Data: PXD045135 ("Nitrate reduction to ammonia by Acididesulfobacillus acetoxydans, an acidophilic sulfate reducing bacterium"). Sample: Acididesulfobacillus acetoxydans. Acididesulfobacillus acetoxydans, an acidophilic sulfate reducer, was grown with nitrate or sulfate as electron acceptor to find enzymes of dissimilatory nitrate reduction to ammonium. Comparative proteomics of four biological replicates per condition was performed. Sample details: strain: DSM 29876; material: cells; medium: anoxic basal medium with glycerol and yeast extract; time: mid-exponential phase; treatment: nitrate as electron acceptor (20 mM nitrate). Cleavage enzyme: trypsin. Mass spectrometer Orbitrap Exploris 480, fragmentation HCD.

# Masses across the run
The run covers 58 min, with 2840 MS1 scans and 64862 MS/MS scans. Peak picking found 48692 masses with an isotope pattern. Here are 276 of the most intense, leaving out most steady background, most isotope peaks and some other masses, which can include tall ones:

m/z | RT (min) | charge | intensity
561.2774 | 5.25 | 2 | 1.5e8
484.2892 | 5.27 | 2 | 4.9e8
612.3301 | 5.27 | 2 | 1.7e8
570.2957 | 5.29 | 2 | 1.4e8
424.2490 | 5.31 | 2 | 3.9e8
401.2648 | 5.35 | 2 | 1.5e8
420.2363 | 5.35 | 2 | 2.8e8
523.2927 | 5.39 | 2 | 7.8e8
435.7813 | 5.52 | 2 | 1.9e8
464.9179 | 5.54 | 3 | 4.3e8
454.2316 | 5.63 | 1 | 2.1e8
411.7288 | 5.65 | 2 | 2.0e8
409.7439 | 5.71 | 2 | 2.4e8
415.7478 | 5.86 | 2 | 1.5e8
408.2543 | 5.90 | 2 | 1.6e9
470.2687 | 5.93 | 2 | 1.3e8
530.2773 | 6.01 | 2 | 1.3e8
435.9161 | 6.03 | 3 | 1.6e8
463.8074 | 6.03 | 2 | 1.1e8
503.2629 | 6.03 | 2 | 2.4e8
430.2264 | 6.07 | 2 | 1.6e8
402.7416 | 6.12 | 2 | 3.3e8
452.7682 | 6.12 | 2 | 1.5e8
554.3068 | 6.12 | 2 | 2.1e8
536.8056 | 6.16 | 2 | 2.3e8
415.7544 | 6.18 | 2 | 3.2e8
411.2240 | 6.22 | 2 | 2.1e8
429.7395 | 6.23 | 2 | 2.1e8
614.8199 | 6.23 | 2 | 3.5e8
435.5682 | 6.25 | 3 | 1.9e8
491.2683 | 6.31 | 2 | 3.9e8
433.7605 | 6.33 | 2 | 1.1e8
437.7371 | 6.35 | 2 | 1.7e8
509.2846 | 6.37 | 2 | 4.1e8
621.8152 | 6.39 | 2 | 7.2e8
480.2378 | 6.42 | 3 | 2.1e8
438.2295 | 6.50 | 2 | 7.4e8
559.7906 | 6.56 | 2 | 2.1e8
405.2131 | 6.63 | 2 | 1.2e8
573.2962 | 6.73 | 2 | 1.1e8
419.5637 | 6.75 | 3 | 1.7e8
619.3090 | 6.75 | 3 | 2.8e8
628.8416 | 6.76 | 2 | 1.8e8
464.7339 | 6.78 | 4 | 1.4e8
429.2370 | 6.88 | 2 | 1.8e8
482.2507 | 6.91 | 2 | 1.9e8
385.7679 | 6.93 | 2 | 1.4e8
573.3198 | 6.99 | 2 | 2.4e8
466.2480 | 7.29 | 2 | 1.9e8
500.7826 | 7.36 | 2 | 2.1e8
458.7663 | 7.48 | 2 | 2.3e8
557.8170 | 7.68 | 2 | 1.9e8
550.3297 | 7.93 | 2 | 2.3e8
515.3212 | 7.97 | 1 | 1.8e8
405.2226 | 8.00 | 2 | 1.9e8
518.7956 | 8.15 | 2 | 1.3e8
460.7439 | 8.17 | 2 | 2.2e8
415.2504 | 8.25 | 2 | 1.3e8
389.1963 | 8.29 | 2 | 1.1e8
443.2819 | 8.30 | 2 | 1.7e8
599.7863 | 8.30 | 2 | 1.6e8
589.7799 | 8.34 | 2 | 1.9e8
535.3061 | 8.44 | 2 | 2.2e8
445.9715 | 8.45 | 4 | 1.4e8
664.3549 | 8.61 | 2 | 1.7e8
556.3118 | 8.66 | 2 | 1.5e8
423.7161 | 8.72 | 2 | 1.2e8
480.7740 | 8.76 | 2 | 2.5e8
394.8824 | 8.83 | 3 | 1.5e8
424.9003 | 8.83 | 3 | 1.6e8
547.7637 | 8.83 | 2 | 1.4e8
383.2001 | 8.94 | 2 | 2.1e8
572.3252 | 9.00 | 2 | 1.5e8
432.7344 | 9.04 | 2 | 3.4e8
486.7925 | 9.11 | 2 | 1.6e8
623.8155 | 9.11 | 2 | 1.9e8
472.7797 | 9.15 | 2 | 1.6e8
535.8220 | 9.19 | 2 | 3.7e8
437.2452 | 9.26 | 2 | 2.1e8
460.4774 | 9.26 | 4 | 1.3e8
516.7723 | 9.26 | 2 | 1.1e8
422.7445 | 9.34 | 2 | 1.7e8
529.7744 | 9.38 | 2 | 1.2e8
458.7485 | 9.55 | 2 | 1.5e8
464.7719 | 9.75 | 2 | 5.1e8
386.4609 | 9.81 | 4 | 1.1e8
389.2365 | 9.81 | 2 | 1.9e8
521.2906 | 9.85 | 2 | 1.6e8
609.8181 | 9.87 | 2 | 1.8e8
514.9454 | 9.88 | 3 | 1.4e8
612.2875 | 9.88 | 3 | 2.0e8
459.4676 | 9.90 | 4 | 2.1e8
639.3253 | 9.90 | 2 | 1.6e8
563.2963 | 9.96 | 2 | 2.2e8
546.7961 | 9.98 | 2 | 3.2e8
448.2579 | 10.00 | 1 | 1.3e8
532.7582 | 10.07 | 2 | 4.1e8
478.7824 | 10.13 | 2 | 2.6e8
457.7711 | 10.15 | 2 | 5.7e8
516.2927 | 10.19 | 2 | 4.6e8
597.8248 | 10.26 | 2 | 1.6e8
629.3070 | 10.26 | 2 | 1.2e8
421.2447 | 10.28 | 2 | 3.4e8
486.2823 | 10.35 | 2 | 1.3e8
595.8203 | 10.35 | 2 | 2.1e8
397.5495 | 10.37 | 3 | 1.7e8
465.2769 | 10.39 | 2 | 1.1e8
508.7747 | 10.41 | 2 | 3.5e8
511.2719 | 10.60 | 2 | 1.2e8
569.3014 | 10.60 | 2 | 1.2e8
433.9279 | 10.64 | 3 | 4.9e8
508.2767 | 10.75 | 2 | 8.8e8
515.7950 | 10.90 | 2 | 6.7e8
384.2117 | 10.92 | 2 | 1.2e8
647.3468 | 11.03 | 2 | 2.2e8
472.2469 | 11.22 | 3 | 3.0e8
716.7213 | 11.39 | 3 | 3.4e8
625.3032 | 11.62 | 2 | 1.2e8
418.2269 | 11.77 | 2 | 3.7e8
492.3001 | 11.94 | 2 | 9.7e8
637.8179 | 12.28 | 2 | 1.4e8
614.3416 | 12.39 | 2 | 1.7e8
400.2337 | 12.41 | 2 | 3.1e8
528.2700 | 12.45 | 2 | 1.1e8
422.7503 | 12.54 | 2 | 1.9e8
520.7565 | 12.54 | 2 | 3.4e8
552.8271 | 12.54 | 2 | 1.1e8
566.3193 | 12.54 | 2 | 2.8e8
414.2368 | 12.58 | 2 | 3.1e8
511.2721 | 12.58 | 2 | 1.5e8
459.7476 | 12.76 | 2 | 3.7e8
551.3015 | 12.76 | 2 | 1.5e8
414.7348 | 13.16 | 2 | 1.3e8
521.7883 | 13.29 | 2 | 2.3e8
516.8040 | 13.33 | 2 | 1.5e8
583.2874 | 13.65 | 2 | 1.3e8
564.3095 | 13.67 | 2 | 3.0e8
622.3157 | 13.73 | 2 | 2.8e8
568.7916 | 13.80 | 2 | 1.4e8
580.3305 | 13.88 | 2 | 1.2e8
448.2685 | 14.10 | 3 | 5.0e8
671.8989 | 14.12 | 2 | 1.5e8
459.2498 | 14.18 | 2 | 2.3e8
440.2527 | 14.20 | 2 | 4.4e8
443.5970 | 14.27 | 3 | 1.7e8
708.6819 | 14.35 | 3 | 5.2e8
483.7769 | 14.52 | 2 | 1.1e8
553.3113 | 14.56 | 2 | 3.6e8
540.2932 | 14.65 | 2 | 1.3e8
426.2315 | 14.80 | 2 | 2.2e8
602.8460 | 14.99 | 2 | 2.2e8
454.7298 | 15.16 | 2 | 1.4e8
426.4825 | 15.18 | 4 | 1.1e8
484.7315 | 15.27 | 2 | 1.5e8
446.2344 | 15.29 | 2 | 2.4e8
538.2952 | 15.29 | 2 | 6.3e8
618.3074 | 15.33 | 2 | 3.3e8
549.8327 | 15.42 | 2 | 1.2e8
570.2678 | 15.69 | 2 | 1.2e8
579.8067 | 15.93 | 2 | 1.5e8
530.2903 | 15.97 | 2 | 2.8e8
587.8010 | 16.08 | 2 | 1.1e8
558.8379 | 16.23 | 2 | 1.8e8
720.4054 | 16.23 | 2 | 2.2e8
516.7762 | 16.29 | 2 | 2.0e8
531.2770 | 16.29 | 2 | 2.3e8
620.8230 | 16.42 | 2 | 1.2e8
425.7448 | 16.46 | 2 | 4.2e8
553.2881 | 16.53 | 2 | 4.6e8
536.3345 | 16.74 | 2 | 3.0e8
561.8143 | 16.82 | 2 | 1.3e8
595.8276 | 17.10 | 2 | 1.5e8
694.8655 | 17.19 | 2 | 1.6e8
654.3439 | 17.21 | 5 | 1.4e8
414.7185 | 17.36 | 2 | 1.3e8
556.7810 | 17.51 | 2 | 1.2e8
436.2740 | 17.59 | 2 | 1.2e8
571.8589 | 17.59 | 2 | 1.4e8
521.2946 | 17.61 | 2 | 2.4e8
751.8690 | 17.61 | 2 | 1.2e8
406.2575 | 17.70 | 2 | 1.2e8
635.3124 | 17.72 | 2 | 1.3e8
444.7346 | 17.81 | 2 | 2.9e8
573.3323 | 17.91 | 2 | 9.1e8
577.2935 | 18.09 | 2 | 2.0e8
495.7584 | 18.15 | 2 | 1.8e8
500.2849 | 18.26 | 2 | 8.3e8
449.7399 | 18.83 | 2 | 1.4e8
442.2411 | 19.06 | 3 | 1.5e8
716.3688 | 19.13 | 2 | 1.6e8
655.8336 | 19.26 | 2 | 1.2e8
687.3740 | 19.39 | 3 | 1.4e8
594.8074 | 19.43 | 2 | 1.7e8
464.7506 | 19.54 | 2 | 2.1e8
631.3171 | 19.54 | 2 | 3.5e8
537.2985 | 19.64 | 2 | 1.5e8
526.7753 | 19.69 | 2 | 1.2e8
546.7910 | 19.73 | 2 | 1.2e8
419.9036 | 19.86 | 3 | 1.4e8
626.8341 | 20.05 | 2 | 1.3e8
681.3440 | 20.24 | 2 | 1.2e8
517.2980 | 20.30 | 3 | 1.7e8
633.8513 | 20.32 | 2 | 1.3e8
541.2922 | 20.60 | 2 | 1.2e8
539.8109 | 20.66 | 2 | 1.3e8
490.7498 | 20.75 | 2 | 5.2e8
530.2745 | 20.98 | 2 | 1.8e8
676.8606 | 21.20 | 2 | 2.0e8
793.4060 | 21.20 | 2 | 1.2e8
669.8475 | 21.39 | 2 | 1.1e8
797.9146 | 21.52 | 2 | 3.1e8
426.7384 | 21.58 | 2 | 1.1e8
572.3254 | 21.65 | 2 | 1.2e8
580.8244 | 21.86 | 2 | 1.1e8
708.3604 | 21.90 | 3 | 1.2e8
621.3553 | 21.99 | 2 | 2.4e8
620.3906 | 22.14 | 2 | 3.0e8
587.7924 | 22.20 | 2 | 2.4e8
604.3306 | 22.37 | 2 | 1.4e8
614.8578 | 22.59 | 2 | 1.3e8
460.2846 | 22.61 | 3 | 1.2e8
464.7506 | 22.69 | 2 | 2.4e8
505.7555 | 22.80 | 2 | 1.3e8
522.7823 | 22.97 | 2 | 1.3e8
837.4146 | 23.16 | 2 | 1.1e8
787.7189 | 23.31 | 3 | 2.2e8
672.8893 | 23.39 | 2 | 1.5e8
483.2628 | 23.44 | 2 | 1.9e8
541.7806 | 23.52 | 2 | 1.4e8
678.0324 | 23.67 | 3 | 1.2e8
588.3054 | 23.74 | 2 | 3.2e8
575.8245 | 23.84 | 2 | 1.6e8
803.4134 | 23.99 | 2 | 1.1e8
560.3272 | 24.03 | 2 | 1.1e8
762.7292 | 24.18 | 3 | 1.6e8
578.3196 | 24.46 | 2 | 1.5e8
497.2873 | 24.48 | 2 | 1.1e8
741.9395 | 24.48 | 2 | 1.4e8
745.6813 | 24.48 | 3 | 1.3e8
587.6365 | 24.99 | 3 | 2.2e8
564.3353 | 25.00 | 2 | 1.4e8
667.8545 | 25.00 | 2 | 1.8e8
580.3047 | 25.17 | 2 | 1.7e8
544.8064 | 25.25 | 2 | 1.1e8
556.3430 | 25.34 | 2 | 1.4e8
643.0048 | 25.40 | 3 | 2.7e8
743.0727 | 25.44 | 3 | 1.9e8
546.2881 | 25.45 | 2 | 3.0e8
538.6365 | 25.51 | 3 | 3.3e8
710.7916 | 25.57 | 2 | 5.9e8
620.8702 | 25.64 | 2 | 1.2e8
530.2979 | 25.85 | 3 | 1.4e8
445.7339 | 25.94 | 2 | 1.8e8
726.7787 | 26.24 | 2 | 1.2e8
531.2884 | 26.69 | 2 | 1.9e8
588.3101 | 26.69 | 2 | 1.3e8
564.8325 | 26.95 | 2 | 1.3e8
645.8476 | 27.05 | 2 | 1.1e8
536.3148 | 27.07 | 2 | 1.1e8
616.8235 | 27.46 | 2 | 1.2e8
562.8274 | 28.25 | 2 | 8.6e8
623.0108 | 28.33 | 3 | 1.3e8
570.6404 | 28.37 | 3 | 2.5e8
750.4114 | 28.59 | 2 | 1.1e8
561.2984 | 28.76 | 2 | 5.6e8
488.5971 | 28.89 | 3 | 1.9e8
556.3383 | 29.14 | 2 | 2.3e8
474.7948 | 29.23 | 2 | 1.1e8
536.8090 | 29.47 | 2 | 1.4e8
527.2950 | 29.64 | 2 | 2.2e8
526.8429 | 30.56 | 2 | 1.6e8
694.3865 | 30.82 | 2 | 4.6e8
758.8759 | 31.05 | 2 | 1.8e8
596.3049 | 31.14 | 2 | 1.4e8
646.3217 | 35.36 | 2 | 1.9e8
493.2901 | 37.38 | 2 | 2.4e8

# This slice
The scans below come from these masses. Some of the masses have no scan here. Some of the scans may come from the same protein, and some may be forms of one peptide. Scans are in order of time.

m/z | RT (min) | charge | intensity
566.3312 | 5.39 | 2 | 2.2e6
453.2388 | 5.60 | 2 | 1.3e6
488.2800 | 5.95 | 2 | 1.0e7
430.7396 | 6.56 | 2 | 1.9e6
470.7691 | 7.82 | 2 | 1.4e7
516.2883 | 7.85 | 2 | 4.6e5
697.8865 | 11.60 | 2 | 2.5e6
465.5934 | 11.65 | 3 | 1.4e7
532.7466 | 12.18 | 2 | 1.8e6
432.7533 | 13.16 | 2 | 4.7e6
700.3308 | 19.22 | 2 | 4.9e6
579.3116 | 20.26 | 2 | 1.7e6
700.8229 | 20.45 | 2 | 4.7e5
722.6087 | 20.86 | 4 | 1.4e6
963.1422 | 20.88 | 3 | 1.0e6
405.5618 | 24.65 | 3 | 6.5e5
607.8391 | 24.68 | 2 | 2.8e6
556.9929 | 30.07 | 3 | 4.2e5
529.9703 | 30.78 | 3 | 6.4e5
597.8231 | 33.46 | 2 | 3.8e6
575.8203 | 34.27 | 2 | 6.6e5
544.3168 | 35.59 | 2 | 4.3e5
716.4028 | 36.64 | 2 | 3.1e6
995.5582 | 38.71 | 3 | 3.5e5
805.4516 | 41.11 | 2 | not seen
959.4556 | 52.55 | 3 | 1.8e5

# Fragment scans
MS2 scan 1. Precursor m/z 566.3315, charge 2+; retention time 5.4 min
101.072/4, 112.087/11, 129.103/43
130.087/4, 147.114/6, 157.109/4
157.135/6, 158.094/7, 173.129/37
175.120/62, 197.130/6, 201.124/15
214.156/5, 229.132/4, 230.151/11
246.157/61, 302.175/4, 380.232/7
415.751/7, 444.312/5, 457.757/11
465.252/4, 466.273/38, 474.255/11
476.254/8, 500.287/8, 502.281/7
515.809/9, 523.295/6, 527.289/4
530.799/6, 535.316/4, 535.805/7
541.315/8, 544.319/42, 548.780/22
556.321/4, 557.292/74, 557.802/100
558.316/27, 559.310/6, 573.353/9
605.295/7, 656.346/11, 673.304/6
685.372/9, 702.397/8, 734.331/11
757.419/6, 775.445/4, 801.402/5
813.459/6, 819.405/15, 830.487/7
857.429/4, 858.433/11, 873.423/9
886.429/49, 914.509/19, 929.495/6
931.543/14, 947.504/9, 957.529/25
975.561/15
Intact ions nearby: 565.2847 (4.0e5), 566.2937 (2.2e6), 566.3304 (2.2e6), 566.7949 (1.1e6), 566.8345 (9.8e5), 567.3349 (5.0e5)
Peptide candidates:
  TVTKEELRR, 99%
Protein: Conserved domain protein (DEACI_1079, A0A8S0XAX0)
Peak annotations: 112.087 = imm(R-NH3), 157.109 = y1-H2O, 158.094 = y1-NH3, 173.129 = a2, 175.120 = y1, 201.124 = b2, 302.175 = b3, 415.751 = y6 2+, 444.312 = y3, 457.757 = y7-NH3 2+, 466.273 = y7 2+, 515.809 = y8 2+, 556.321 = y4-NH3, 559.310 = b5, 573.353 = y4, 685.372 = y5-NH3, 702.397 = y5, 813.459 = y6-NH3, 830.487 = y6, 914.509 = y7-NH3, 931.543 = y7, 957.529 = b8

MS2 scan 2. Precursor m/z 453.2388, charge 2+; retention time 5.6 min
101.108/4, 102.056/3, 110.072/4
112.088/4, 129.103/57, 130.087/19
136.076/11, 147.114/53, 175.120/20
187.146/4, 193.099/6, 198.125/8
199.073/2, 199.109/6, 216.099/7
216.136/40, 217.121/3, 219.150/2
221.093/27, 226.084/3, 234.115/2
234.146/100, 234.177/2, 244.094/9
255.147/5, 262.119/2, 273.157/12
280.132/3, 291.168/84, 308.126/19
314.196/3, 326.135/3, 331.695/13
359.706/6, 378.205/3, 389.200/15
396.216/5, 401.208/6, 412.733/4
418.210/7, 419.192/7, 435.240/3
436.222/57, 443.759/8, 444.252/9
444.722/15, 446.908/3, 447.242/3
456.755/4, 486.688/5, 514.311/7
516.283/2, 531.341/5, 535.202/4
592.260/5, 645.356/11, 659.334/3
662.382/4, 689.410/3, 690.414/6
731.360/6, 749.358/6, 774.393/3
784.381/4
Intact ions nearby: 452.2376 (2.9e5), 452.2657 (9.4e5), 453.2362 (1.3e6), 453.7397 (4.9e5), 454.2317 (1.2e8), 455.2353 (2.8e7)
Peptide candidates:
  NEMTVRR, 70%
Protein: P-type Ca(2+) transporter (DEACI_0138, A0A8S0W547), if the peptide is right
Peak annotations: 102.056 = imm(E), 112.088 = imm(R-NH3), 175.120 = y1, 216.099 = a2, 226.084 = b2-H2O, 244.094 = b2, 314.196 = y2-NH3, 331.695 = y5 2+, 396.216 = y6 2+, 444.722 = p-NH3 2+, 514.311 = y4-NH3, 531.341 = y4, 645.356 = y5-NH3, 662.382 = y5, 731.360 = b6, 774.393 = y6-NH3

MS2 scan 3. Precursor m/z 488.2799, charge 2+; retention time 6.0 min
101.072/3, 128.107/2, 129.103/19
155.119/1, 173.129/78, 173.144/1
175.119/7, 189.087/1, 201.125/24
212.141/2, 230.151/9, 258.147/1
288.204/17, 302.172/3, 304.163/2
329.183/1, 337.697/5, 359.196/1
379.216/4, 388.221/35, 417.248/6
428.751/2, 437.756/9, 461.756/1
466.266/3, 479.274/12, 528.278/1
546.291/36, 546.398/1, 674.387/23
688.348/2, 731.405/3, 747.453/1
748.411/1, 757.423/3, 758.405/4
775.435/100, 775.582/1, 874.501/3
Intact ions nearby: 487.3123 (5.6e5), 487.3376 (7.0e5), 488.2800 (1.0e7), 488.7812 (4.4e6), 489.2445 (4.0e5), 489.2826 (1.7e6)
Against scan 1, the neutral mass is about 156.10 Da lighter. Shared peaks include scan 1's b2, b3 and y1. Moved by the same mass, divided by the ion's charge: that scan's y3 to 288.204 (y2 here), y4 to 417.248 (y3 here), y5 to 546.291 (y4 here), y6 to 674.387 (y5 here), y6 2+ to 337.697 (y5 2+ here).
Peptide candidates:
  TVTKEELR, 99%
Protein: Conserved domain protein (DEACI_1079, A0A8S0XAX0)
Peak annotations: 173.129 = a2, 175.119 = y1, 201.125 = b2, 212.141 = int(TK-H2O), 230.151 = int(TK), 258.147 = int(KE), 288.204 = y2, 302.172 = b3, 329.183 = y5-NH3 2+, 337.697 = y5 2+, 359.196 = int(TKE), 379.216 = y6-H2O 2+, 388.221 = y6 2+, 417.248 = y3, 428.751 = y7-H2O 2+, 437.756 = y7 2+, 479.274 = p-H2O 2+, 528.278 = y4-H2O, 546.291 = y4, 674.387 = y5, 688.348 = b6, 757.423 = y6-H2O, 758.405 = y6-NH3, 775.435 = y6, 874.501 = y7

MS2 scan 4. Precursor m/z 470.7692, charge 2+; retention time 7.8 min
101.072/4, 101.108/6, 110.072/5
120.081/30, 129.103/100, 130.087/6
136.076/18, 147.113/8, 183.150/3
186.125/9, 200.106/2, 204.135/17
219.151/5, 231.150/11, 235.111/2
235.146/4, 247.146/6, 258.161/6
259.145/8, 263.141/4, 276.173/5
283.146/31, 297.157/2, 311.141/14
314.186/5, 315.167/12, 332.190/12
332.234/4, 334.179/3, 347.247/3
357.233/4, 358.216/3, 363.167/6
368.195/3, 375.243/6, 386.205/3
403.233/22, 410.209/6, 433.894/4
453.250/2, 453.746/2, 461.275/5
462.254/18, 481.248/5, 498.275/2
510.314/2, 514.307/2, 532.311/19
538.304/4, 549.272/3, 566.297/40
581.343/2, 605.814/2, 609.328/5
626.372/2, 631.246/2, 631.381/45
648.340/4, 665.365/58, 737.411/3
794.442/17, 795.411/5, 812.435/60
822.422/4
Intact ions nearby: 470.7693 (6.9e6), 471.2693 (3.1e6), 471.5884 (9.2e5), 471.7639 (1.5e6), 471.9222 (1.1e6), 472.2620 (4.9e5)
Peptide candidates:
  KFVYAQGK, 99%
Protein: Conserved domain protein (DEACI_1079, A0A8S0XAX0)
Peak annotations: 101.072 = imm(Q), 101.108 = a1, 120.081 = imm(F), 129.103 = y1-H2O, 130.087 = y1-NH3, 136.076 = imm(Y), 147.113 = y1, 186.125 = y2-H2O, 200.106 = int(AQ), 204.135 = y2, 219.151 = int(FV-CO), 235.111 = int(YA), 235.146 = int(VY-CO), 247.146 = int(FV), 258.161 = b2-H2O, 259.145 = b2-NH3, 263.141 = int(VY), 276.173 = b2, 314.186 = y3-H2O, 315.167 = y3-NH3, 332.190 = y3, 334.179 = int(VYA), 347.247 = a3, 357.233 = b3-H2O, 358.216 = b3-NH3, 363.167 = int(YAQ), 375.243 = b3, 386.205 = y4-NH3, 403.233 = y4, 410.209 = int(FVY), 462.254 = p-NH3 2+, 481.248 = int(FVYA), 510.314 = a4, 538.304 = b4, 549.272 = y5-NH3, 566.297 = y5, 648.340 = y6-NH3, 665.365 = y6, 795.411 = y7-NH3, 812.435 = y7

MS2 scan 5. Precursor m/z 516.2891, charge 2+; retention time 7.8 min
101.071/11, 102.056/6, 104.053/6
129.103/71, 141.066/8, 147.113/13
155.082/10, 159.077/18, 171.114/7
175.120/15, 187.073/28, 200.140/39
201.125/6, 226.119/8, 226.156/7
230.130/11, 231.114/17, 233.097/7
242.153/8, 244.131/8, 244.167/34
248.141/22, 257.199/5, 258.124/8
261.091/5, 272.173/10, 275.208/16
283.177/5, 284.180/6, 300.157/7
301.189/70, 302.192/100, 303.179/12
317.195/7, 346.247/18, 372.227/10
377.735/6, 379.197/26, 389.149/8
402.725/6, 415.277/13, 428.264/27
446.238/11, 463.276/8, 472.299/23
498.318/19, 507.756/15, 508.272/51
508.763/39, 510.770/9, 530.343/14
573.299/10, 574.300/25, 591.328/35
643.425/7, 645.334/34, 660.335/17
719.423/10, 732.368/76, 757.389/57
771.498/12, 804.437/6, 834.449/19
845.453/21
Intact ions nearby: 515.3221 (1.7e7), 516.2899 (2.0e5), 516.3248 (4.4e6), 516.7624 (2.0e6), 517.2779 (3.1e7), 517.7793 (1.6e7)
Peptide candidates:
  MEQIAGVRK, 90%
Protein: Conserved domain protein (DEACI_1079, A0A8S0XAX0)
Peak annotations: 101.071 = imm(Q), 102.056 = imm(E), 104.053 = imm(M), 129.103 = y1-H2O, 147.113 = y1, 233.097 = a2, 261.091 = b2, 377.735 = y7-NH3 2+, 389.149 = b3, 530.343 = y5, 643.425 = y6, 771.498 = y7
Likely also present: GELSAQEAAR/2 at m/z 516.26, with 175.120 = y1, 187.073 = b2, 300.157 = b3, 317.195 = y3, 446.238 = y4, 574.300 = y5, 645.334 = y6, 732.368 = y7, 845.453 = y8

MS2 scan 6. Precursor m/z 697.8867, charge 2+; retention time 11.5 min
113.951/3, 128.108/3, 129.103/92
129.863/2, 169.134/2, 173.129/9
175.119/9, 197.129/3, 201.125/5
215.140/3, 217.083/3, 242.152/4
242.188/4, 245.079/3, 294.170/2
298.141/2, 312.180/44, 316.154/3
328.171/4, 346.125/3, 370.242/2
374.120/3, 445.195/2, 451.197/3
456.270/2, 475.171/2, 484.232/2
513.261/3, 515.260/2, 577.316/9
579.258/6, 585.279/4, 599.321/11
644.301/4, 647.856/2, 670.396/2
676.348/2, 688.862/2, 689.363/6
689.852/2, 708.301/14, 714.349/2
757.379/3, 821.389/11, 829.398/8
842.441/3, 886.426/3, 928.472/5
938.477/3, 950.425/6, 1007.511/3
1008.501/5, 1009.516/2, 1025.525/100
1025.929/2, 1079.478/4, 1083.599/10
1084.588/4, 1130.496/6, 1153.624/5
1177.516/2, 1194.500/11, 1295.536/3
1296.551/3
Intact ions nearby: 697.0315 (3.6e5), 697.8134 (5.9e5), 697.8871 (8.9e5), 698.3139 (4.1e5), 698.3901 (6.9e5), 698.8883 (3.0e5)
Peptide candidates:
  AGIKPVMITGDHR, 99%
Protein: P-type Ca(2+) transporter (DEACI_0138, A0A8S0W547)
Peak annotations: 169.134 = int(PV-CO), 175.119 = y1, 197.129 = int(PV), 215.140 = int(IT), 242.152 = b3, 242.188 = int(IK), 294.170 = y2-H2O, 312.180 = y2, 328.171 = int(PVM), 370.242 = b4, 456.270 = b9 2+, 484.232 = y4, 513.261 = y9 2+, 577.316 = y10 2+, 585.279 = y5, 689.363 = p-NH3 2+, 829.398 = y7, 928.472 = y8, 1007.511 = y9-H2O, 1008.501 = y9-NH3, 1025.525 = y9, 1083.599 = b11, 1153.624 = y10
Likely also present: VTDEELEQM(ox)ER/2 at m/z 697.81, with 201.125 = b2, 316.154 = b3, 445.195 = b4, 451.197 = y3, 579.258 = y4, 708.301 = y5, 821.389 = y6, 950.425 = y7, 1079.478 = y8, 1194.500 = y9

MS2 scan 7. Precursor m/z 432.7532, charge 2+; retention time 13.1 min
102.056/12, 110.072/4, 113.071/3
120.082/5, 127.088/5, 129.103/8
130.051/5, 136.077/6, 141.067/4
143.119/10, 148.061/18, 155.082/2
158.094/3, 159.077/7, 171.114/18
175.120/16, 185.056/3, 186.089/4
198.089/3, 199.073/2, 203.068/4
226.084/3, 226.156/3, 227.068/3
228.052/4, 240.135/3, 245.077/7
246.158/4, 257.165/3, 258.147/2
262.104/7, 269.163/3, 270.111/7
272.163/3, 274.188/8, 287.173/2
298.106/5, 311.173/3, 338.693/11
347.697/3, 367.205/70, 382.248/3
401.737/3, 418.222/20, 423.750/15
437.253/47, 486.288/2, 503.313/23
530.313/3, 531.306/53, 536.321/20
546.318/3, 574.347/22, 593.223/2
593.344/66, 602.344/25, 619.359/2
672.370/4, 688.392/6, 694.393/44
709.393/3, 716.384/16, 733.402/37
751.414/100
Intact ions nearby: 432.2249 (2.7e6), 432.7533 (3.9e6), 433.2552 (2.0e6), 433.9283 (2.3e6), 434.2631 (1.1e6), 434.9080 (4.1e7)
Peptide candidates:
  LGTGVYVR, 99%
Protein: Conserved domain protein (DEACI_1079, A0A8S0XAX0)
Peak annotations: 136.077 = imm(Y), 141.067 = int(GT-H2O), 143.119 = a2, 158.094 = y1-NH3, 159.077 = int(GT), 171.114 = b2, 175.120 = y1, 240.135 = int(TGV-H2O), 257.165 = y2-NH3, 258.147 = int(TGV), 272.163 = b3, 274.188 = y2, 311.173 = b4-H2O, 338.693 = y6-H2O 2+, 347.697 = y6 2+, 367.205 = y7-H2O 2+, 423.750 = p-H2O 2+, 437.253 = y3, 536.321 = y4, 593.344 = y5, 672.370 = b7-H2O, 694.393 = y6, 733.402 = y7-H2O, 751.414 = y7

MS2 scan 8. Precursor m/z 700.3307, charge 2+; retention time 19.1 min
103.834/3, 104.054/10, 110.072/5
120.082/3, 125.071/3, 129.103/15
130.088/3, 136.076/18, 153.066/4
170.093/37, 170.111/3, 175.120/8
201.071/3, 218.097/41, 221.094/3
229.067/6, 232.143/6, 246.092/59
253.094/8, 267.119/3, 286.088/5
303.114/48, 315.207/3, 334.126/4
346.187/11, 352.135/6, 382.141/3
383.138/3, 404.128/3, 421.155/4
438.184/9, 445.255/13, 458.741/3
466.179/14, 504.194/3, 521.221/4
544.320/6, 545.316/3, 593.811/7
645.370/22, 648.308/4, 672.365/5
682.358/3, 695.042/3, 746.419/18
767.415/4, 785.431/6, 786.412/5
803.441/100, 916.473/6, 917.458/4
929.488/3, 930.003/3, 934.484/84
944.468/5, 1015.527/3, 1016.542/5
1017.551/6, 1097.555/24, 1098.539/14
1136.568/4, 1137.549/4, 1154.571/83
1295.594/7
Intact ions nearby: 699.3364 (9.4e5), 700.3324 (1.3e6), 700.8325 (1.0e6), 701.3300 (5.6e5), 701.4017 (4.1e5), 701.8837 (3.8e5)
Peptide candidates:
  NMGYMGTTVVNGR, 99%
Protein: P-type Ca(2+) transporter (DEACI_0138, A0A8S0W547)
Peak annotations: 104.054 = imm(M), 136.076 = imm(Y), 175.120 = y1, 218.097 = a2, 221.094 = int(GY), 229.067 = b2-NH3, 232.143 = y2, 246.092 = b2, 286.088 = b3-NH3, 303.114 = b3, 346.187 = y3, 352.135 = int(MGY), 438.184 = a4, 445.255 = y4, 458.741 = y9-H2O 2+, 466.179 = b4, 544.320 = y5, 645.370 = y6, 746.419 = y7, 785.431 = y8-H2O, 786.412 = y8-NH3, 803.441 = y8, 916.473 = y9-H2O, 917.458 = y9-NH3, 934.484 = y9, 1097.555 = y10, 1136.568 = y11-H2O, 1137.549 = y11-NH3, 1154.571 = y11

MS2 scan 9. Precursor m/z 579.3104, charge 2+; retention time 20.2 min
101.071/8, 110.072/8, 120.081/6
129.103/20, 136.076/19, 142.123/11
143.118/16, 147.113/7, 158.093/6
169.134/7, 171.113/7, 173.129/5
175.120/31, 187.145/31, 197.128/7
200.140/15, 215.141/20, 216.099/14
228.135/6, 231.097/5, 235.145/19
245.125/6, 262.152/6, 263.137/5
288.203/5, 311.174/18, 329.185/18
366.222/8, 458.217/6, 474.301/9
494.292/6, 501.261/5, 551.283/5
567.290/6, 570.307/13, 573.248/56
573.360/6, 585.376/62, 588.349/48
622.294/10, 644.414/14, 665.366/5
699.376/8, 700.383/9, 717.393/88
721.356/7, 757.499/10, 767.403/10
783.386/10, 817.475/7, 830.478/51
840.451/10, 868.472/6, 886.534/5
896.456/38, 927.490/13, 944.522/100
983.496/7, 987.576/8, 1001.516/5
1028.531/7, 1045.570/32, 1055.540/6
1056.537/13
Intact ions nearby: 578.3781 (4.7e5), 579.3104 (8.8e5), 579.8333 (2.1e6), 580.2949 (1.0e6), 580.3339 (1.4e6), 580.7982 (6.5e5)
Peptide candidates:
  (ac)-MQRDPLISR, 99%
Protein: Predicted integral membrane protein (DEACI_1035, A0A8S0WER6)
Peak annotations: 101.071 = imm(Q), 158.093 = y1-NH3, 175.120 = y1, 245.125 = y2-NH3, 262.152 = y2, 458.217 = b3, 570.307 = p-H2O 2+, 573.248 = b4, 585.376 = y5, 783.386 = b6, 868.472 = a7, 896.456 = b7, 983.496 = b8
Likely also present: LTNLENSVIR/2 at m/z 579.83, with 215.141 = b2, 288.203 = y2, 329.185 = b3, 588.349 = y5, 717.393 = y6, 830.478 = y7, 944.522 = y8, 1045.570 = y9

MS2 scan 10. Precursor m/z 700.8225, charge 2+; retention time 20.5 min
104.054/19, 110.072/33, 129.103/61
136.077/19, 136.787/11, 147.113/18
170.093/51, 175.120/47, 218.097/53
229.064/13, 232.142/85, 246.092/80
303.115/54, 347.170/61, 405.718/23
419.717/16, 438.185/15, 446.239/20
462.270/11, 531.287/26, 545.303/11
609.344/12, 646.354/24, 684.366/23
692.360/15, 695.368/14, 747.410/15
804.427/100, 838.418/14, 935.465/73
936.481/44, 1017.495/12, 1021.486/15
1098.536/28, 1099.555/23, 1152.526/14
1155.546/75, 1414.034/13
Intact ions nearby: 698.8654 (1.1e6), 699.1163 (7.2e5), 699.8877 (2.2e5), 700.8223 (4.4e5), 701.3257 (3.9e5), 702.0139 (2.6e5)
Relative to scan 8, this peptide measures about 0.98 Da heavier. Recurring here: that scan's b2, b3, y1 and y2. Moved by the same mass: scan 8's y3 to 347.170, y4 to 446.239, y5 to 545.303, y6 to 646.354, y7 to 747.410.
Peptide candidates:
  NMGYMGTTVVN(deam)GR, 99%
Protein: P-type Ca(2+) transporter (DEACI_0138, A0A8S0W547)
Peak annotations: 104.054 = imm(M), 136.077 = imm(Y), 175.120 = y1, 218.097 = a2, 229.064 = b2-NH3, 232.142 = y2, 246.092 = b2, 303.115 = b3, 347.170 = y3, 446.239 = y4, 545.303 = y5, 646.354 = y6, 747.410 = y7, 804.427 = y8, 935.465 = y9, 1098.536 = y10, 1155.546 = y11

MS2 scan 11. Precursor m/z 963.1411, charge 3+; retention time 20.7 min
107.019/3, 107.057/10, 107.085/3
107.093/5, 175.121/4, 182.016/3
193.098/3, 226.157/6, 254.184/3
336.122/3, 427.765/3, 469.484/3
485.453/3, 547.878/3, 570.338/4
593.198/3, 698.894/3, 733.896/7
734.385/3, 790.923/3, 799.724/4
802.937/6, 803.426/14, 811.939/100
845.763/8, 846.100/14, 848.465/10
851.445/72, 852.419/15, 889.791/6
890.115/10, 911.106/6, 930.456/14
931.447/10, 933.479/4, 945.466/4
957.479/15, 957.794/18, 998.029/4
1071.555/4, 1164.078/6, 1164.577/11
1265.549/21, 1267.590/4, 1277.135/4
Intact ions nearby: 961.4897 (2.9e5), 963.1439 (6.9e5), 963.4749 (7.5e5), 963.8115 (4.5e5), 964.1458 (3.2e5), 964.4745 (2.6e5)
Peptide candidates:
  GYDPKGEFQGADPEQEREPLREALR, 90%
Protein: P-type Ca(2+) transporter (DEACI_0138, A0A8S0W547)
Peak annotations: 175.121 = y1, 193.098 = a2, 226.157 = int(PK), 336.122 = b3, 427.765 = y7 2+, 570.338 = y9 2+, 698.894 = y11 2+, 802.937 = y13-H2O 2+, 803.426 = y13-NH3 2+, 811.939 = y13 2+, 933.479 = y16 2+, 957.479 = p-NH3 3+, 1164.078 = y20 2+, 1164.577 = y20 2+ isotope, 1265.549 = b12

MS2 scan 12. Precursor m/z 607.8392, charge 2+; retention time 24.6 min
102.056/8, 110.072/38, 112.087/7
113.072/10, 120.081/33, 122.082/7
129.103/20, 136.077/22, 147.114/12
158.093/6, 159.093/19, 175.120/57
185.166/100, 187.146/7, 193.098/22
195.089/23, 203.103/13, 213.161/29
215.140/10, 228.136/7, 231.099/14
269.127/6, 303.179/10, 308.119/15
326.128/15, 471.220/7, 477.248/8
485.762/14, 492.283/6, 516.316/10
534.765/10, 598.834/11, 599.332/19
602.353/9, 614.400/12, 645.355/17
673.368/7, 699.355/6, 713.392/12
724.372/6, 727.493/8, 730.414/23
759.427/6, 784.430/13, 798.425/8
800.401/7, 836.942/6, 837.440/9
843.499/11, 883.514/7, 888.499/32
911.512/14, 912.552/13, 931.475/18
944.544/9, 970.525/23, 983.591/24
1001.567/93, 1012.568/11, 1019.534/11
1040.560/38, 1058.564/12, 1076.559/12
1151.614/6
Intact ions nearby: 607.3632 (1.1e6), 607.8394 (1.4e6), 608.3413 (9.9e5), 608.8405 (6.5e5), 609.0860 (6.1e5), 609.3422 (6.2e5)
Peptide candidates:
  GGIWREVLER, 99%
Protein: P-type Ca(2+) transporter (DEACI_0138, A0A8S0W547)
Peak annotations: 102.056 = imm(E), 112.087 = imm(R-NH3), 158.093 = y1-NH3, 159.093 = imm(W), 175.120 = y1, 228.136 = b3, 485.762 = y7-NH3 2+, 516.316 = y4, 598.834 = p-H2O 2+, 599.332 = p-NH3 2+, 645.355 = y5, 699.355 = b6, 784.430 = y6-NH3, 798.425 = b7, 883.514 = a8, 911.512 = b8, 970.525 = y7-NH3, 1040.560 = b9
Likely also present: HGMPLFLDGAR/2 at m/z 607.31, with 195.089 = b2, 303.179 = y3, 326.128 = b3, 888.499 = y8, 1019.534 = y9, 1076.559 = y10

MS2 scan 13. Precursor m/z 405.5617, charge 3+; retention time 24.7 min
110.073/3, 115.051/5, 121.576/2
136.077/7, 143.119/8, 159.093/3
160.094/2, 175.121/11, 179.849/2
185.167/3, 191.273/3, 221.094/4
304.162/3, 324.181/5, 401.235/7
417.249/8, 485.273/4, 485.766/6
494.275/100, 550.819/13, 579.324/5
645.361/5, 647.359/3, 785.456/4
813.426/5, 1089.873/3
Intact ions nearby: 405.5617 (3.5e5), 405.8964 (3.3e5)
Peptide candidates:
  GGIWREVLER, 99%
Protein: P-type Ca(2+) transporter (DEACI_0138, A0A8S0W547)
Peak annotations: 115.051 = b2, 159.093 = imm(W), 175.121 = y1, 304.162 = y2, 401.235 = y6 2+, 417.249 = y3, 485.273 = y7-H2O 2+, 485.766 = y7-NH3 2+, 494.275 = y7 2+, 550.819 = y8 2+, 579.324 = y9 2+, 645.361 = y5

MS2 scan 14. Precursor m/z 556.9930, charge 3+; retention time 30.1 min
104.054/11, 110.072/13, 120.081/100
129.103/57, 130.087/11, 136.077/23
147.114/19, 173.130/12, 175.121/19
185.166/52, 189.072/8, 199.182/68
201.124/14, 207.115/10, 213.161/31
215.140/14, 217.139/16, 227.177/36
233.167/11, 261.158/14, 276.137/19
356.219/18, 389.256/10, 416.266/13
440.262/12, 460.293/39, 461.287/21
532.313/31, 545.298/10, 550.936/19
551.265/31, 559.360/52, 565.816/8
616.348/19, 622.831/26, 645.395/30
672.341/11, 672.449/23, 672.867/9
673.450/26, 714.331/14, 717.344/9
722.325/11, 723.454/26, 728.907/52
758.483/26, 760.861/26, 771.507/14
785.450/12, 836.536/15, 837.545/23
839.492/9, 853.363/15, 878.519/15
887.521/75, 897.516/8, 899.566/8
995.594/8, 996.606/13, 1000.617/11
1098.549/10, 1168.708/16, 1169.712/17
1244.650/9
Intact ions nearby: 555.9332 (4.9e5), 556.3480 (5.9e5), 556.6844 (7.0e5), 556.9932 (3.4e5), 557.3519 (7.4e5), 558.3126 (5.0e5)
Peptide candidates:
  VLLVDDEAGLRELVK, 90%
Protein: Stage 0 sporulation protein A homolog (DEACI_1111, A0A8S0W296)
Peak annotations: 129.103 = y1-H2O, 130.087 = y1-NH3, 147.114 = y1, 185.166 = a2, 213.161 = b2, 622.831 = y11 2+, 728.907 = y13 2+, 785.450 = y14 2+, 1244.650 = y11
Likely also present: LSGLKPNVSVLVATIR/3 at m/z 556.35, with 175.121 = y1, 201.124 = b2, 460.293 = y4, 559.360 = y5, 771.507 = y7, 995.594 = b10, 1168.708 = y11

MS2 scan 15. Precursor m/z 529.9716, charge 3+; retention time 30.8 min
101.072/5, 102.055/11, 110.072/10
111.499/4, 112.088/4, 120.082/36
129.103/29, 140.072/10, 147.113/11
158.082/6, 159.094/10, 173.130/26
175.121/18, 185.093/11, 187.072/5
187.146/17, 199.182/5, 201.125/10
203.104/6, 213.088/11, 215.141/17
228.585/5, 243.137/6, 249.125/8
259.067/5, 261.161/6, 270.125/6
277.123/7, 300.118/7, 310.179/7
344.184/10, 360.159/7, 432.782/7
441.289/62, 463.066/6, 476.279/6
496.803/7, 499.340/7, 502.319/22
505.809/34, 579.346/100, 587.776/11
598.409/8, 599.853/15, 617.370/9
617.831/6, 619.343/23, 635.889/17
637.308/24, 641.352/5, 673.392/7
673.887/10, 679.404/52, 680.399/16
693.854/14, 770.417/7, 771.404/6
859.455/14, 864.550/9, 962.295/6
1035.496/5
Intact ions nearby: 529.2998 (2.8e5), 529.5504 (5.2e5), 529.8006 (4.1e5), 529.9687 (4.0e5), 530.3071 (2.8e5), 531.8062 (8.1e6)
Peptide candidates:
  ETSLFEPNLLLRR, 98%
Protein: Conserved domain protein (DEACI_1079, A0A8S0XAX0)
Peak annotations: 102.055 = a1, 112.088 = imm(R-NH3), 120.082 = imm(F), 173.130 = int(SL-CO), 175.121 = y1, 201.125 = int(SL), 203.104 = a2, 213.088 = b2-H2O, 261.161 = int(LF), 300.118 = b3-H2O, 441.289 = y7 2+, 496.803 = y8-H2O 2+, 505.809 = y8 2+, 579.346 = y9 2+, 635.889 = y10 2+, 679.404 = y11 2+, 864.550 = y7-NH3

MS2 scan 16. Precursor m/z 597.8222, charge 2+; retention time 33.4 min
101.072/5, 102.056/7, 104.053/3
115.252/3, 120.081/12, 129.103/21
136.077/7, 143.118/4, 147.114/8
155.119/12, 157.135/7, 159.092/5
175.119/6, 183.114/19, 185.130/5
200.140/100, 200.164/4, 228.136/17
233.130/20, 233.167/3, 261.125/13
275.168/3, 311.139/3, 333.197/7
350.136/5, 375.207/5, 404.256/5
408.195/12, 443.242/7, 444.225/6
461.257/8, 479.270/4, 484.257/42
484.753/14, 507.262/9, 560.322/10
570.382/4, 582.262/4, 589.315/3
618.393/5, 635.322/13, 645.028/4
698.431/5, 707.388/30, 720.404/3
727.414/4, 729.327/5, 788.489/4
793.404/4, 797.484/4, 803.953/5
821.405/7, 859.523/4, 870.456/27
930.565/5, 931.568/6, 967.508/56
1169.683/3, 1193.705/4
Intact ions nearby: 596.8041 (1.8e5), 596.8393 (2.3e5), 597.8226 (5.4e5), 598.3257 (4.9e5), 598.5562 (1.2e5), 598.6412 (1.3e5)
Peptide candidates:
  NLPYFVQWK, 99%
Protein: Conserved domain protein (DEACI_1079, A0A8S0XAX0)
Peak annotations: 101.072 = imm(Q), 120.081 = imm(F), 129.103 = y1-H2O, 136.077 = imm(Y), 147.114 = y1, 159.092 = imm(W), 200.140 = a2, 228.136 = b2, 233.130 = int(PY-CO), 261.125 = int(PY), 311.139 = int(YF), 333.197 = y2, 375.207 = int(FVQ), 408.195 = int(PYF), 443.242 = y3-H2O, 444.225 = y3-NH3, 461.257 = y3, 484.257 = y7 2+, 507.262 = int(PYFV), 560.322 = y4, 589.315 = p-NH3 2+, 635.322 = b5, 707.388 = y5, 821.405 = int(PYFVQW), 870.456 = y6, 967.508 = y7

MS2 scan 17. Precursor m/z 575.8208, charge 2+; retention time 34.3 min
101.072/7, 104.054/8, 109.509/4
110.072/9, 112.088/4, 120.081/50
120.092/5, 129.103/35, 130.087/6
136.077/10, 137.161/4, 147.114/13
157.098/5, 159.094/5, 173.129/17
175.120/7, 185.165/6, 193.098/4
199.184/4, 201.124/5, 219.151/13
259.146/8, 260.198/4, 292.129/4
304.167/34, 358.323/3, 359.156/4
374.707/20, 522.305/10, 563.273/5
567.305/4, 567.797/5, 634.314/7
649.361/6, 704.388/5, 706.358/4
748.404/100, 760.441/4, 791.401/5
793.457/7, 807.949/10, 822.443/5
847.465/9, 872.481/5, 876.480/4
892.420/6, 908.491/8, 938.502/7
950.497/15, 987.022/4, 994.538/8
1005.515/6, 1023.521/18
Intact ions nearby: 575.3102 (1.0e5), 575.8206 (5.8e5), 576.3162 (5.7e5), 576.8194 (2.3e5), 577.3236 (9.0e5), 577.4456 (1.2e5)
Peptide candidates:
  GVFVPELFSR, 99%
Protein: Magnesium chelatase/cobaltochelatase (DEACI_4052, A0A8S0WA82)
Peak annotations: 112.088 = imm(R-NH3), 120.081 = imm(F), 129.103 = a2, 157.098 = b2, 175.120 = y1, 304.167 = b3, 374.707 = y6 2+, 522.305 = y4, 567.305 = p-NH3 2+, 634.314 = y5-NH3, 748.404 = y6, 847.465 = y7, 994.538 = y8
Likely also present: KDDFLSWLK/2 at m/z 576.31, with 147.114 = y1, 260.198 = y2, 359.156 = b3, 892.420 = b7, 908.491 = y7, 1005.515 = b8, 1023.521 = y8

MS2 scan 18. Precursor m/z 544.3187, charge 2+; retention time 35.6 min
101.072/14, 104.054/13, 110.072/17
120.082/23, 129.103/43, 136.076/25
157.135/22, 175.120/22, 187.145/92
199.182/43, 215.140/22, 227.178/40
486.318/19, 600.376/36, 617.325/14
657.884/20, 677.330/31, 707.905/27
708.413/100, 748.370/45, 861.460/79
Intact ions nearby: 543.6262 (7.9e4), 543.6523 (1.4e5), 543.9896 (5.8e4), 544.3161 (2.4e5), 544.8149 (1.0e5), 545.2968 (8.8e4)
Peptide candidates:
  LLLAEMLER, 99%
Protein: Magnesium chelatase/cobaltochelatase (DEACI_4052, A0A8S0WA82)
Peak annotations: 104.054 = imm(M), 175.120 = y1, 199.182 = a2, 227.178 = b2, 677.330 = y5, 748.370 = y6, 861.460 = y7

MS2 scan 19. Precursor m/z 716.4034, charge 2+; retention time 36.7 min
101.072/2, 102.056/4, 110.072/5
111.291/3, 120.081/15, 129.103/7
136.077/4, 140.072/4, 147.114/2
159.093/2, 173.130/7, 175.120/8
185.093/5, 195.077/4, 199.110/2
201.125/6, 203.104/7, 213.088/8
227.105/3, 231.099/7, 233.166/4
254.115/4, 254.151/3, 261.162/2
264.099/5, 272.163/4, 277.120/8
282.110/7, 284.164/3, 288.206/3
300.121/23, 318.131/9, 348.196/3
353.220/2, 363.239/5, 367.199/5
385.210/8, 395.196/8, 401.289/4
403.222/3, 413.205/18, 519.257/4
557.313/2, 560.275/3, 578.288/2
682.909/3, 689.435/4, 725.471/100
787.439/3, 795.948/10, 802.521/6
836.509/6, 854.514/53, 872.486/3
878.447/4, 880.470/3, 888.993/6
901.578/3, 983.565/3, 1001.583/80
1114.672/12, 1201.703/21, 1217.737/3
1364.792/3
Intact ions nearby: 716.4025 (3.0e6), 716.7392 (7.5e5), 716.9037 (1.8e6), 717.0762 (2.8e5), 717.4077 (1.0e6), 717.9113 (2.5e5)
Peptide candidates:
  ETSLFEPNLLLR, 99%
Protein: Conserved domain protein (DEACI_1079, A0A8S0XAX0)
Peak annotations: 102.056 = a1, 120.081 = imm(F), 173.130 = int(SL-CO), 175.120 = y1, 199.110 = int(EP-CO), 201.125 = int(SL), 203.104 = a2, 213.088 = b2-H2O, 227.105 = int(EP), 231.099 = b2, 233.166 = int(LF-CO), 261.162 = int(LF), 277.120 = int(FE), 288.206 = y2, 300.121 = b3-H2O, 318.131 = b3, 348.196 = int(SLF), 363.239 = y6 2+, 401.289 = y3, 413.205 = b4-H2O, 560.275 = b5-H2O, 578.288 = b5, 725.471 = y6, 836.509 = y7-H2O, 854.514 = y7, 983.565 = y8-H2O, 1001.583 = y8, 1114.672 = y9, 1201.703 = y10
Likely also present: LGTVWPEFTNTVLATKLTR/3 at m/z 716.40, with 272.163 = b3, 557.313 = b5, 689.435 = y6, 802.521 = y7, 1364.792 = y12

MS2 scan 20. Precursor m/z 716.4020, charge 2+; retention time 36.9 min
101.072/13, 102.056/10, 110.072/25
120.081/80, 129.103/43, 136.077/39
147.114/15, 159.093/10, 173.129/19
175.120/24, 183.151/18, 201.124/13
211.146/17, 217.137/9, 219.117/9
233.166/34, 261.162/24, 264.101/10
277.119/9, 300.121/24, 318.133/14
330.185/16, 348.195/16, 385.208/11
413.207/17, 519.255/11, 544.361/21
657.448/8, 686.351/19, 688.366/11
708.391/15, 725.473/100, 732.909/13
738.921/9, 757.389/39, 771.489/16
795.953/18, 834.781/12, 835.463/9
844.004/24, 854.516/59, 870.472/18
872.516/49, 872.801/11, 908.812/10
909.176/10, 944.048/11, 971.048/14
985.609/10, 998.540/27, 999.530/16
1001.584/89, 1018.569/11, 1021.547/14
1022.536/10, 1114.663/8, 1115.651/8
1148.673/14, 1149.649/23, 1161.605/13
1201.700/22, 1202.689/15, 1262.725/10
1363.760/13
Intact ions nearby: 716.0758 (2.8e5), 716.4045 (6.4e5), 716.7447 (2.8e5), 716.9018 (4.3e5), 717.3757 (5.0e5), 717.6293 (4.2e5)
The same precursor as scan 19 and at about the same time. The peaks in common include scan 19's b3, y1, y6, y7, y8, y9 and y10.
Peptide candidates:
  ETSLFEPNLLLR, 99%
Protein: Conserved domain protein (DEACI_1079, A0A8S0XAX0)
Peak annotations: 102.056 = a1, 120.081 = imm(F), 175.120 = y1, 300.121 = b3-H2O, 318.133 = b3, 330.185 = int(SLF-H2O), 348.195 = int(SLF), 413.207 = b4-H2O, 725.473 = y6, 854.516 = y7, 1001.584 = y8, 1114.663 = y9, 1201.700 = y10
Likely also present: RGETLEALQYLTNLAVAKR/3 at m/z 716.08, with 544.361 = y5, 657.448 = y6, 686.351 = b6, 757.389 = b7, 771.489 = y7, 870.472 = b8, 1161.605 = b10

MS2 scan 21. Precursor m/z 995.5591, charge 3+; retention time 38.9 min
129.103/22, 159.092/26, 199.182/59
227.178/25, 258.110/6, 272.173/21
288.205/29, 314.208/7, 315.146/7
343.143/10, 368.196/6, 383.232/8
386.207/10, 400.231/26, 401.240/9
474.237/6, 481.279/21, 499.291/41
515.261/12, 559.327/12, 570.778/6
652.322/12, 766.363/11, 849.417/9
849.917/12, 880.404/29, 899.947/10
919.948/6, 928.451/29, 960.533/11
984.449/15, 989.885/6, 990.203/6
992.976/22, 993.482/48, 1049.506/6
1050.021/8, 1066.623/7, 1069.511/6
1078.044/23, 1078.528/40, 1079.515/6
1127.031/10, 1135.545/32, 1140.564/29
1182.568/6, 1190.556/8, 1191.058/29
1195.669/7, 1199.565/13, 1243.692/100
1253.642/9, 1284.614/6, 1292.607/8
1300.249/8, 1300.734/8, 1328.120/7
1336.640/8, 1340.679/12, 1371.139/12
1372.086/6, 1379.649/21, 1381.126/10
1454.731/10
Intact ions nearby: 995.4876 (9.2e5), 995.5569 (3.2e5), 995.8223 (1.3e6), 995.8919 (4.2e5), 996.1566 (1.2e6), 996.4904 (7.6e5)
Peptide candidates:
  EQKIPAADLVPGDIVLLEAGDRIPADLR, 60%
Protein: P-type Ca(2+) transporter (DEACI_0138, A0A8S0W547), if the peptide is right
Peak annotations: 258.110 = b2, 288.205 = y2, 368.196 = b3-H2O, 386.207 = b3, 481.279 = b4-H2O, 499.291 = b4, 960.533 = y18 2+, 989.885 = p-NH3 3+, 1066.623 = y20 2+, 1243.692 = y24 2+
Likely also present: IISSWQDGLEGTGWNSLFLNNHDQPR/3 at m/z 995.49, with 227.178 = b2, 272.173 = y2, 314.208 = b3, 400.231 = y3, 401.240 = b4, 515.261 = y4, 652.322 = y5, 766.363 = y6, 880.404 = y7, 1140.564 = y9, 1253.642 = y10, 1340.679 = y11, 1454.731 = y12

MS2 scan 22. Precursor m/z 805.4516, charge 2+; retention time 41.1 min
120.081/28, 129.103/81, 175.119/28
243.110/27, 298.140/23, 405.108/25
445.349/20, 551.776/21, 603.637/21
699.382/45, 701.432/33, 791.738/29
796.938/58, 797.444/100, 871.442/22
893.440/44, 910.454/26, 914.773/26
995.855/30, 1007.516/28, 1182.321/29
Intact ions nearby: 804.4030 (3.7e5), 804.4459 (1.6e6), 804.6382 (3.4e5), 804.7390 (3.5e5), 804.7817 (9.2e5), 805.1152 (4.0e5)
Peptide candidates: unidentified

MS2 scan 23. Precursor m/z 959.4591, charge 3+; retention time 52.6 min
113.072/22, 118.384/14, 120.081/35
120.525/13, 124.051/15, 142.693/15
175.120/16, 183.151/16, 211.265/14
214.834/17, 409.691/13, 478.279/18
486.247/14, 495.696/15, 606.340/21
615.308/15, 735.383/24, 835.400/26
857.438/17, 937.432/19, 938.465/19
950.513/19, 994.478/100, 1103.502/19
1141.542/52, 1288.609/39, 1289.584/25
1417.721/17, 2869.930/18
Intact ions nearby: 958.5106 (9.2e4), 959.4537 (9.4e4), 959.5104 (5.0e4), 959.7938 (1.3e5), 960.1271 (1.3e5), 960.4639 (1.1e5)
Peptide candidates:
  GMPLSFMAPLGESAAQFFGSDEQGFVR, 90%
Protein: Conserved domain protein (DEACI_1079, A0A8S0XAX0)
Peak annotations: 120.081 = imm(F), 175.120 = y1, 478.279 = y4, 486.247 = b5, 606.340 = y5, 615.308 = b6-H2O, 735.383 = y6, 835.400 = b8, 937.432 = y8, 994.478 = y9, 1141.542 = y10, 1288.609 = y11

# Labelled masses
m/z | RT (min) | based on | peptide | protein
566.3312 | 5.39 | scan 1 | TVTKEELRR | Conserved domain protein (A0A8S0XAX0)
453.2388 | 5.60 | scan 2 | NEMTVRR (uncertain) | P-type Ca(2+) transporter (A0A8S0W547), if the peptide is right
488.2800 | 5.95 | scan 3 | TVTKEELR | Conserved domain protein (A0A8S0XAX0)
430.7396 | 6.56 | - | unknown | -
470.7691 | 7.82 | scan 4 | KFVYAQGK | Conserved domain protein (A0A8S0XAX0)
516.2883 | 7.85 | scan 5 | MEQIAGVRK | Conserved domain protein (A0A8S0XAX0)
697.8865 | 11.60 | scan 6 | AGIKPVMITGDHR | P-type Ca(2+) transporter (A0A8S0W547)
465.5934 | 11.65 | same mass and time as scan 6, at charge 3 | AGIKPVMITGDHR | P-type Ca(2+) transporter (A0A8S0W547)
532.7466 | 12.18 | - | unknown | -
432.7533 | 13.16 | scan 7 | LGTGVYVR | Conserved domain protein (A0A8S0XAX0)
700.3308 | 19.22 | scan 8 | NMGYMGTTVVNGR | P-type Ca(2+) transporter (A0A8S0W547)
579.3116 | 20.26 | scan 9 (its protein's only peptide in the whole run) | (ac)-MQRDPLISR | Predicted integral membrane protein (A0A8S0WER6) (rests on one peptide)
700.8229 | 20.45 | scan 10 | NMGYMGTTVVN(deam)GR | P-type Ca(2+) transporter (A0A8S0W547)
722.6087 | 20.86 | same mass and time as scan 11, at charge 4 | GYDPKGEFQGADPEQEREPLREALR | P-type Ca(2+) transporter (A0A8S0W547)
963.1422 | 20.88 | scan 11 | GYDPKGEFQGADPEQEREPLREALR | P-type Ca(2+) transporter (A0A8S0W547)
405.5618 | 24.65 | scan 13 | GGIWREVLER | P-type Ca(2+) transporter (A0A8S0W547)
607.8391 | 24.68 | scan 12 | GGIWREVLER | P-type Ca(2+) transporter (A0A8S0W547)
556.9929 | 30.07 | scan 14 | VLLVDDEAGLRELVK | Stage 0 sporulation protein A homolog (A0A8S0W296)
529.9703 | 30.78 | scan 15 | ETSLFEPNLLLRR | Conserved domain protein (A0A8S0XAX0)
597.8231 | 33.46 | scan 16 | NLPYFVQWK | Conserved domain protein (A0A8S0XAX0)
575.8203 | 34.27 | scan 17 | GVFVPELFSR | Magnesium chelatase/cobaltochelatase (A0A8S0WA82)
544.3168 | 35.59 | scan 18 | LLLAEMLER | Magnesium chelatase/cobaltochelatase (A0A8S0WA82)
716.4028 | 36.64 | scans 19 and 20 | ETSLFEPNLLLR | Conserved domain protein (A0A8S0XAX0)
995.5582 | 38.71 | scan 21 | EQKIPAADLVPGDIVLLEAGDRIPADLR (uncertain) | P-type Ca(2+) transporter (A0A8S0W547), if the peptide is right
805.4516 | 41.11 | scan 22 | unknown | -
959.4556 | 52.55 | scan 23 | GMPLSFMAPLGESAAQFFGSDEQGFVR | Conserved domain protein (A0A8S0XAX0)

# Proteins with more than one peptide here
- Scans 1, 3, 4, 5, 7, 15, 16, 19, 20 and 23: 9 peptides of Conserved domain protein (DEACI_1079, A0A8S0XAX0). These scans cover residues 8-16, 21-36, 70-96, 157-169, 272-279 and 284-292 of its 354 residues.
- Scans 6, 8, 10, 11, 12 and 13: 4 peptides of P-type Ca(2+) transporter (DEACI_0138, A0A8S0W547). These scans cover residues 213-225, 376-400, 448-457 and 580-592 of its 930 residues. Scans 2 and 21 may belong here too.
- Scans 17 and 18: 2 peptides of Magnesium chelatase/cobaltochelatase (DEACI_4052, A0A8S0WA82). These scans cover residues 386-394 and 1044-1053 of its 1239 residues.